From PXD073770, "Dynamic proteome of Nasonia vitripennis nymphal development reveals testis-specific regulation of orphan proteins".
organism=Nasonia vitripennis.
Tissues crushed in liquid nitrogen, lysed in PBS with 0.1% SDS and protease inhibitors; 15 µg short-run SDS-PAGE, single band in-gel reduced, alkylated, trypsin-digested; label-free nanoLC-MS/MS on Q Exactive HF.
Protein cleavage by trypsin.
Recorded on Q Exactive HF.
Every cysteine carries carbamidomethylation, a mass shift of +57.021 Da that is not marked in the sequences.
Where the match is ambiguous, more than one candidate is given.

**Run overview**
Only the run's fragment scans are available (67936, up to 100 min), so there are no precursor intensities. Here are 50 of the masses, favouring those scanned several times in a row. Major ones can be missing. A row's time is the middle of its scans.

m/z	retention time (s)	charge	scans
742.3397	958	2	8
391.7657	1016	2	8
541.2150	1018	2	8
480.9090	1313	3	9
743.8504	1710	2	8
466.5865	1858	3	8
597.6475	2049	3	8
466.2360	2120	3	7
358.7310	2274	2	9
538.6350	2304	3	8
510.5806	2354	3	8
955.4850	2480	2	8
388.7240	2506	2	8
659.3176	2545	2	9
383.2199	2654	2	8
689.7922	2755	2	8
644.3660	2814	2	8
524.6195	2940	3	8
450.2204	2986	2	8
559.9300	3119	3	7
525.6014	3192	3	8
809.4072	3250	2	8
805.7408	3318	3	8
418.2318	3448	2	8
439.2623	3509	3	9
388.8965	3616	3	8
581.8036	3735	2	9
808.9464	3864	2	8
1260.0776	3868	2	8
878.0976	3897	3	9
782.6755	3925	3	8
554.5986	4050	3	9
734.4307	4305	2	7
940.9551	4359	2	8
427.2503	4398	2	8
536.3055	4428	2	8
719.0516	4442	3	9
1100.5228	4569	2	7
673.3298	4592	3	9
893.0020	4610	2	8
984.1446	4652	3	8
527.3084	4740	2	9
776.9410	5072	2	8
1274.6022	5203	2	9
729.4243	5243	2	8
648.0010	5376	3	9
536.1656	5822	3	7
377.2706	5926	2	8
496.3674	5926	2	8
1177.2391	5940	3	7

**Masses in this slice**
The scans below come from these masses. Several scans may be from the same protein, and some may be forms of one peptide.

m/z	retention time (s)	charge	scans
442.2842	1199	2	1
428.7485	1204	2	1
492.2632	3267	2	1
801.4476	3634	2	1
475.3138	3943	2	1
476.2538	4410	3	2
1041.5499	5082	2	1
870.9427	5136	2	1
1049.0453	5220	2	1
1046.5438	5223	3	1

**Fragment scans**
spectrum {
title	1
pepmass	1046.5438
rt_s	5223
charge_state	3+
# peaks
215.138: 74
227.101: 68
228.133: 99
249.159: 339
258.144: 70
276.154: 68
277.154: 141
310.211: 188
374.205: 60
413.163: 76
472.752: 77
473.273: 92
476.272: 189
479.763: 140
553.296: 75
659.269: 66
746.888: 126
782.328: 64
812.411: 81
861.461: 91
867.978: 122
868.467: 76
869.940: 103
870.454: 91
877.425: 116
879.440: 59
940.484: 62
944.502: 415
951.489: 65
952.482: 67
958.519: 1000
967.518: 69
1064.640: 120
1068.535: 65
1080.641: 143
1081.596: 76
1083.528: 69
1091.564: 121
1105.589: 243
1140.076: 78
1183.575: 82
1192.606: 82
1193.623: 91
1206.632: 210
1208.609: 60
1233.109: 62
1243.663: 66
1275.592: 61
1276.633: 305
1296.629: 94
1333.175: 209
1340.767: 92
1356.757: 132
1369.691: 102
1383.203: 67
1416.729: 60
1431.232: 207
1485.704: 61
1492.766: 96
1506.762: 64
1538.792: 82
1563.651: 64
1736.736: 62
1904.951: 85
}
Possible identities:
1. LYPVISWLDRLPEADYTFPGTNITVEK, probability 0.99
Source protein: Cytochrome P450 (100121139, A0A7M6UFX5)
Fragment assignments: 958.519: y9; 249.159: a2; 1276.633: y22++; 1105.589: y10; 1206.632: y11; 1333.175: y23++; 1431.232: y25++; 476.272: y4; 310.211: int. PVI; 277.154: b2; 479.763: y9++; 1356.757: b11; 1369.691: y12; 228.133: int. NI; 473.273: b4; 861.461: y8; 1140.076: y20++; 413.163: int. PEAD; 553.296: y10++; 215.138: int. IT; 258.144: y2-H2O; 1083.528: y19++; 227.101: int. PE; 276.154: y2; 1243.663: b10; 1233.109: y21++; 374.205: b3

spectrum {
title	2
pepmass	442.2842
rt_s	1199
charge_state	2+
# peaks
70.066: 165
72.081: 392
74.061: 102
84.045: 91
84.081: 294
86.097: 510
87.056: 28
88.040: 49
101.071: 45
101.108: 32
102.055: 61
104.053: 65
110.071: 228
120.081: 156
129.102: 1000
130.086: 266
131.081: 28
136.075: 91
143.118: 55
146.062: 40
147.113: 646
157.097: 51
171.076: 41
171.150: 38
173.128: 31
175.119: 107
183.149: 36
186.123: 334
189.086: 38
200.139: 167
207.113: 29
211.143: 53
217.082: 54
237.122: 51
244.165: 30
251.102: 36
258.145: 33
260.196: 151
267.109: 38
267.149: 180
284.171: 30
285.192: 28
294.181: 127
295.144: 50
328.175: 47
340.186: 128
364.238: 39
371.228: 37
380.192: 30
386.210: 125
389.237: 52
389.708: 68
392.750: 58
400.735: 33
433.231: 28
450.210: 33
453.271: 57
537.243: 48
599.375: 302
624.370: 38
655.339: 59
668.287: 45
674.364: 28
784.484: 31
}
Possible identities:
1. VGKPIEIK, probability 0.98
Source protein: Cytochrome P450 (100121139, A0A7M6UFX5)
Fragment assignments: 129.102: a2; 147.113: y1; 86.097: immonium L/I; 72.081: immonium V; 186.123: int. GK; 599.375: y5; 84.081: immonium K-NH3; 130.086: y1-NH3; 70.066: immonium P; 260.196: y2; 340.186: int. PIE; 84.045: immonium E-H2O; 102.055: immonium E; 392.750: y7++; 453.271: int. PIEI; 211.143: int. PI; 389.237: y3; 157.097: b2; 364.238: y6++; 624.370: b6; 371.228: y3-H2O; 183.149: int. PI-CO; 101.108: immonium K; 784.484: y7; 285.192: b3

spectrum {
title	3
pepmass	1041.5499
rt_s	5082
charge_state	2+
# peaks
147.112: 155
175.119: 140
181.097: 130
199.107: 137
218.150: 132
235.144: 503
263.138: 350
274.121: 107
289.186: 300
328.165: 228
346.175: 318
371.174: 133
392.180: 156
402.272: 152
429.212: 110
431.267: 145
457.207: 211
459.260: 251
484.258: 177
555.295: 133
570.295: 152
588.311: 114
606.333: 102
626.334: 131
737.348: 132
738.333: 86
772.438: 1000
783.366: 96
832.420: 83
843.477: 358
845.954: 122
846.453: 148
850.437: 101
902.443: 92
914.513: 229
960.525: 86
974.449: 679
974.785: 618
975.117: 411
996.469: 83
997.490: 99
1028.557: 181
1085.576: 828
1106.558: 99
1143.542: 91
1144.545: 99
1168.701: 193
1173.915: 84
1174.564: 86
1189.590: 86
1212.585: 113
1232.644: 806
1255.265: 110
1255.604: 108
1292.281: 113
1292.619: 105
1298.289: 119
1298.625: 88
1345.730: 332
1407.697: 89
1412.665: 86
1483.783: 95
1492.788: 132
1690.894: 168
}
Possible identities:
1. YVEPTFLFGNAAPCLIAAK, probability 0.90
Source protein: Cytochrome P450 (100121139, A0A7M6UFX5)
Fragment assignments: 772.438: y7; 1085.576: y11; 1232.644: y12; 235.144: a2; 843.477: y8; 263.138: b2; 1345.730: y13; 346.175: int. PTF; 289.186: y3; 459.260: int. PTFL; 914.513: y9; 328.165: int. PTF-H2O; 1028.557: y10; 484.258: int. PCLI; 1690.894: y16; 392.180: b3; 147.112: y1; 402.272: y4; 846.453: y16++ 13C; 199.107: int. PT; 555.295: int. PCLIA; 371.174: int. PCL; 218.150: y2; 1492.788: y14; 737.348: b6; 626.334: int. PCLIAA; 181.097: int. PT-H2O; 845.954: y16++; 274.121: int. CL; 1292.619: b12-H2O; 850.437: b7; 997.490: b8; 1407.697: b13; 832.420: b7-H2O

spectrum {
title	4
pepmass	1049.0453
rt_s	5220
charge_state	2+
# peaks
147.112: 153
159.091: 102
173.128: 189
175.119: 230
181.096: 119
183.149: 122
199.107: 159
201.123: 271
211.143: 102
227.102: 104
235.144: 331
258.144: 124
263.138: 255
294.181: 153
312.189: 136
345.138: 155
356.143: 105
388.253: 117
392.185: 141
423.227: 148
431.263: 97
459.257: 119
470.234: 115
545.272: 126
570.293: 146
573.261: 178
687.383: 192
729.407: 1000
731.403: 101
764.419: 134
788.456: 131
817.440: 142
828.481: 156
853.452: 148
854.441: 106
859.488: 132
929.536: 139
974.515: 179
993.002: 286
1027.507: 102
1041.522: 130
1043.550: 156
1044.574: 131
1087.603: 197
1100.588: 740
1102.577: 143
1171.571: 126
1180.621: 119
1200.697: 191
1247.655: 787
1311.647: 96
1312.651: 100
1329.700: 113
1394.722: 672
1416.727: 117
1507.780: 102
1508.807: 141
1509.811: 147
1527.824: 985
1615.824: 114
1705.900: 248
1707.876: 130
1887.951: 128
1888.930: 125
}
Possible identities:
1. YVEPTLFFGNTVPCLLAR, probability 0.99
Source protein: a variant or close relative of Cytochrome P450 (100121139, A0A7M6UFX5)
Fragment assignments: 729.407: y6; 1247.655: y11; 1100.588: y10; 1394.722: y12; 235.144: a2; 263.138: b2; 1705.900: y15; 175.119: y1; 1043.550: y9; 828.481: y7; 294.181: int. PTL-H2O; 853.452: y15++; 392.185: b3; 929.536: y8; 312.189: int. PTL; 459.257: int. PTLF; 1507.780: y13

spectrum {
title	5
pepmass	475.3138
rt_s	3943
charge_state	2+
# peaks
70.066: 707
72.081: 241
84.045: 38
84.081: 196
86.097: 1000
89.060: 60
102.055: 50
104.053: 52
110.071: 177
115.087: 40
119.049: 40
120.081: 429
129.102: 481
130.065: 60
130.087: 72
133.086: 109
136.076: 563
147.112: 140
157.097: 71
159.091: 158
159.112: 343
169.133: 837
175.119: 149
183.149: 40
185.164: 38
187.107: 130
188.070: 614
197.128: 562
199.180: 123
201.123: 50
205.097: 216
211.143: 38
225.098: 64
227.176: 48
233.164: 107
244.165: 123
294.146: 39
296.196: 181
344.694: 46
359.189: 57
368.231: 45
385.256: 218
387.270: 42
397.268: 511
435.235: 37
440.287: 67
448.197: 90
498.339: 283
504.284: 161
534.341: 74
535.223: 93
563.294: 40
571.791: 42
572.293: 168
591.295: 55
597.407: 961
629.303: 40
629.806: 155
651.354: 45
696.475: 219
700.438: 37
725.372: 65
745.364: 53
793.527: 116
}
Possible identities:
1. GVPVVLPLR, probability 0.99
Source protein: a variant or close relative of Cytochrome P450 (100121139, A0A7M6UFX5)
Fragment assignments: 86.097: immonium L/I; 597.407: y5; 169.133: int. VP-CO; 70.066: immonium P; 197.128: int. VP; 397.268: y7++; 129.102: a2; 498.339: y4; 72.081: immonium V; 696.475: y6; 385.256: y3; 296.196: int. VPV; 175.119: y1; 793.527: y7; 157.097: b2; 368.231: y3-NH3; 183.149: int. LP-CO; 211.143: int. LP

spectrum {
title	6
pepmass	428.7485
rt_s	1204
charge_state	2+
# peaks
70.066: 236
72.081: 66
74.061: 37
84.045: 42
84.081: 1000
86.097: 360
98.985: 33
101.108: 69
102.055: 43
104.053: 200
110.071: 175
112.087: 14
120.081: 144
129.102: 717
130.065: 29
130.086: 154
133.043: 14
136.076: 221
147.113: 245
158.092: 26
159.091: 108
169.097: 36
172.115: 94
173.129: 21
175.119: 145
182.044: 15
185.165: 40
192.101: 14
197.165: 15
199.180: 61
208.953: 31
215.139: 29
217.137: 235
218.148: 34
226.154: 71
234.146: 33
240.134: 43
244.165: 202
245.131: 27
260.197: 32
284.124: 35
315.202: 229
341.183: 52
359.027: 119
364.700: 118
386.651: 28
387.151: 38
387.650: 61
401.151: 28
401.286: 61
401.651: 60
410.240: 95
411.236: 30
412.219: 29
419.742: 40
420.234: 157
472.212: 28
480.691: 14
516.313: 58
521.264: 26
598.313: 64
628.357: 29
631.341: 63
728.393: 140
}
Possible identities:
1. KPDDLIR, probability 0.99
Source protein: Cytochrome P450 (100121139, A0A7M6UFX5)
Fragment assignments: 84.081: immonium K-NH3; 86.097: immonium L/I; 70.066: immonium P; 420.234: precursor-NH3++; 175.119: y1; 728.393: y6; 364.700: y6++; 226.154: b2; 101.108: a1; 631.341: y5; 401.286: y3; 516.313: y4; 341.183: b3; 419.742: precursor-H2O++; 158.092: y1-NH3; 112.087: immonium R-NH3

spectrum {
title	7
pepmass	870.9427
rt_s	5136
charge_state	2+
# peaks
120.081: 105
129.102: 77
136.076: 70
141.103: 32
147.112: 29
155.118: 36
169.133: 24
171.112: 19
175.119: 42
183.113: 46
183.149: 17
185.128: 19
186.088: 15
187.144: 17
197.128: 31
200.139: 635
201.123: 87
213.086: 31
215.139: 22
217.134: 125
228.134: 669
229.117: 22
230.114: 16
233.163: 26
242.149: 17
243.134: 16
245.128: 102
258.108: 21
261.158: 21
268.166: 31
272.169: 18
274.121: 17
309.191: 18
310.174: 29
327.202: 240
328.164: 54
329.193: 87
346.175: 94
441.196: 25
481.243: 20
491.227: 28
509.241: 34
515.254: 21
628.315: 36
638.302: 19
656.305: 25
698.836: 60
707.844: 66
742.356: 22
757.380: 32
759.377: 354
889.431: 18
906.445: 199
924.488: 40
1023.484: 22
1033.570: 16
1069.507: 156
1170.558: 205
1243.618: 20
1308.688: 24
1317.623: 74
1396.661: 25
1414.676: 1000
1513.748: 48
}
Possible identities:
1. NIVPFTYFPFGEGPR, probability 0.99
Source protein: Cytochrome P450 (100121139, A0A7M6UFX5)
Fragment assignments: 1414.676: y12; 228.134: b2; 200.139: a2; 759.377: y7; 327.202: b3; 1170.558: y10; 906.445: y8; 1069.507: y9; 217.134: int. PF-CO; 120.081: immonium F; 245.128: int. PF; 346.175: int. PFT; 329.193: y3; 1317.623: y11; 136.076: immonium Y; 707.844: y12++; 698.836: y12-H2O++; 328.164: int. PFT-H2O; 1513.748: y13; 175.119: y1; 509.241: int. PFTY; 757.380: y13++; 197.128: int. VP; 310.174: b3-NH3; 656.305: int. PFTYF; 1396.661: y12-H2O; 169.133: int. VP-CO; 742.356: y7-NH3; 515.254: y5; 309.191: b3-H2O; 272.169: y2

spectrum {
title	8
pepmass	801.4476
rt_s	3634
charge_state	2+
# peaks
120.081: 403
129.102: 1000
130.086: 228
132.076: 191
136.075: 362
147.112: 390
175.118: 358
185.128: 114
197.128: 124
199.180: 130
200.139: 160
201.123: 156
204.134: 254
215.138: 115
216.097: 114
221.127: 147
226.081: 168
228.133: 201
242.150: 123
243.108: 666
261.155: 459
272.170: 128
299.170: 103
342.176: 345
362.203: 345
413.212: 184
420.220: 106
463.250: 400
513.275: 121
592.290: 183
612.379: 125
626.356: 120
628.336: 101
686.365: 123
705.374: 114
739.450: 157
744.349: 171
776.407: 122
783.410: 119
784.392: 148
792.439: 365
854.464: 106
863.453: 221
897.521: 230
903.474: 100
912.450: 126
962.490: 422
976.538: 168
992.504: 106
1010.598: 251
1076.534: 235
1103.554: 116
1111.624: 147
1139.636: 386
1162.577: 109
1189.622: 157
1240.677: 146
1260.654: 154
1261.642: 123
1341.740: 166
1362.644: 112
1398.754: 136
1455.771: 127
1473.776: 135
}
Possible identities:
1. LRNEILSALETTGGK, probability 0.99
Source protein: Cytochrome P450 (100121139, A0A7M6UFX5)
Fragment assignments: 129.102: y1-H2O; 261.155: y3; 463.250: y5; 147.112: y1; 1139.636: b10; 792.439: precursor-H2O++; 362.203: y4; 204.134: y2; 1010.598: b9; 897.521: b8; 130.086: y1-NH3; 863.453: y9; 592.290: y6; 976.538: y10; 1341.740: b12; 739.450: b6; 1240.677: b11; 1398.754: b13; 1455.771: b14; 776.407: y8; 513.275: b4; 626.356: b5; 705.374: y7; 216.097: int. TGG

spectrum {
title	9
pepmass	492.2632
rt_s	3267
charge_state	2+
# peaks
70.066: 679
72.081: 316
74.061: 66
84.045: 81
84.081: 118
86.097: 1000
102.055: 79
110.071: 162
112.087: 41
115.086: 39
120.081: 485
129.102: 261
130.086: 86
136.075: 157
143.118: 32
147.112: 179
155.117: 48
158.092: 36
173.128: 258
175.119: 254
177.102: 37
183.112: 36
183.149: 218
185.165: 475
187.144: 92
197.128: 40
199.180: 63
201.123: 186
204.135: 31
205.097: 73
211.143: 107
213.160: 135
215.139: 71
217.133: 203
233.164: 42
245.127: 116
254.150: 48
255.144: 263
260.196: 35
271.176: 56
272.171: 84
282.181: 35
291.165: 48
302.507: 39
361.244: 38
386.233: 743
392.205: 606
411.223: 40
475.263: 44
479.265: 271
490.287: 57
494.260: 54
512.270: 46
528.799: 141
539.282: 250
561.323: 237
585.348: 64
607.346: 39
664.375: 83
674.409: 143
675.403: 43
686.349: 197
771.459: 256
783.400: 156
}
Possible identities:
1. LSPFFTSGK, probability 0.99
Source protein: Cytochrome P450 (100121139, A0A7M6UFX5)
Fragment assignments: 86.097: immonium L/I; 70.066: immonium P; 392.205: y7++; 120.081: immonium F; 129.102: y1-H2O; 173.128: a2; 539.282: y5; 217.133: int. PF-CO; 686.349: y6; 201.123: b2; 147.112: y1; 783.400: y7; 84.081: immonium K-NH3; 245.127: int. PF; 130.086: y1-NH3; 74.061: immonium T; 291.165: y3; 183.112: b2-H2O; 204.135: y2
Probable co-eluting peptide: LVPLAETIK, charge 2, m/z 492.31; its peaks: 213.160: b2; 260.196: y2; 361.244: y3; 490.287: y4; 561.323: y5; 674.409: y6; 771.459: y7

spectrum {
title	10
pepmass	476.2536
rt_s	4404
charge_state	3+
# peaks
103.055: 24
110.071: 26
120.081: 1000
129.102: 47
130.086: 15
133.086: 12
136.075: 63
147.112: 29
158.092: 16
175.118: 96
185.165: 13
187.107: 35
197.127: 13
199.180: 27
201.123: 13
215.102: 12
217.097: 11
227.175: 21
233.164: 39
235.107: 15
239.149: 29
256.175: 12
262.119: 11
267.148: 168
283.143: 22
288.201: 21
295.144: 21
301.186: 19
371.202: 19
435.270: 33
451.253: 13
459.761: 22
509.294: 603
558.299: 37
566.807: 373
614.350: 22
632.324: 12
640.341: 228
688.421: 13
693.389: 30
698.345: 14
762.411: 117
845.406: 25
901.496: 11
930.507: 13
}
Possible identities:
1. FFDVRPTEFLR, probability 0.99
Source protein: Cytochrome P450 (100121139, A0A7M6UFX5)
Fragment assignments: 120.081: immonium F; 509.294: y8++; 566.807: y9++; 640.341: y10++; 267.148: a2; 762.411: y6; 175.118: y1; 558.299: y9-NH3++; 187.107: int. DV-CO; 435.270: y3; 459.761: y7++; 288.201: y2; 295.144: b2; 371.202: int. DVR; 158.092: y1-NH3; 256.175: int. VR; 215.102: int. DV

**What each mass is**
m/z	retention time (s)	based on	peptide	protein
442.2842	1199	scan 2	VGKPIEIK	Cytochrome P450 (A0A7M6UFX5)
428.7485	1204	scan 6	KPDDLIR	Cytochrome P450 (A0A7M6UFX5)
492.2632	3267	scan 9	LSPFFTSGK	Cytochrome P450 (A0A7M6UFX5)
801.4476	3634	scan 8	LRNEILSALETTGGK	Cytochrome P450 (A0A7M6UFX5)
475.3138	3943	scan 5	GVPVVLPLR	a variant or close relative of Cytochrome P450 (A0A7M6UFX5)
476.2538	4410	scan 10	FFDVRPTEFLR	Cytochrome P450 (A0A7M6UFX5)
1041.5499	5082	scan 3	YVEPTFLFGNAAPCLIAAK	Cytochrome P450 (A0A7M6UFX5)
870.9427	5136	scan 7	NIVPFTYFPFGEGPR	Cytochrome P450 (A0A7M6UFX5)
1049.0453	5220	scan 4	YVEPTLFFGNTVPCLLAR	a variant or close relative of Cytochrome P450 (A0A7M6UFX5)
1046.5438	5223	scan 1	LYPVISWLDRLPEADYTFPGTNITVEK	Cytochrome P450 (A0A7M6UFX5)

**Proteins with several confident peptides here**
- Scans 1, 2, 3, 4, 5, 6, 7, 8, 9 and 10: 10 peptides of Cytochrome P450 (100121139, A0A7M6UFX5) or of its close relatives.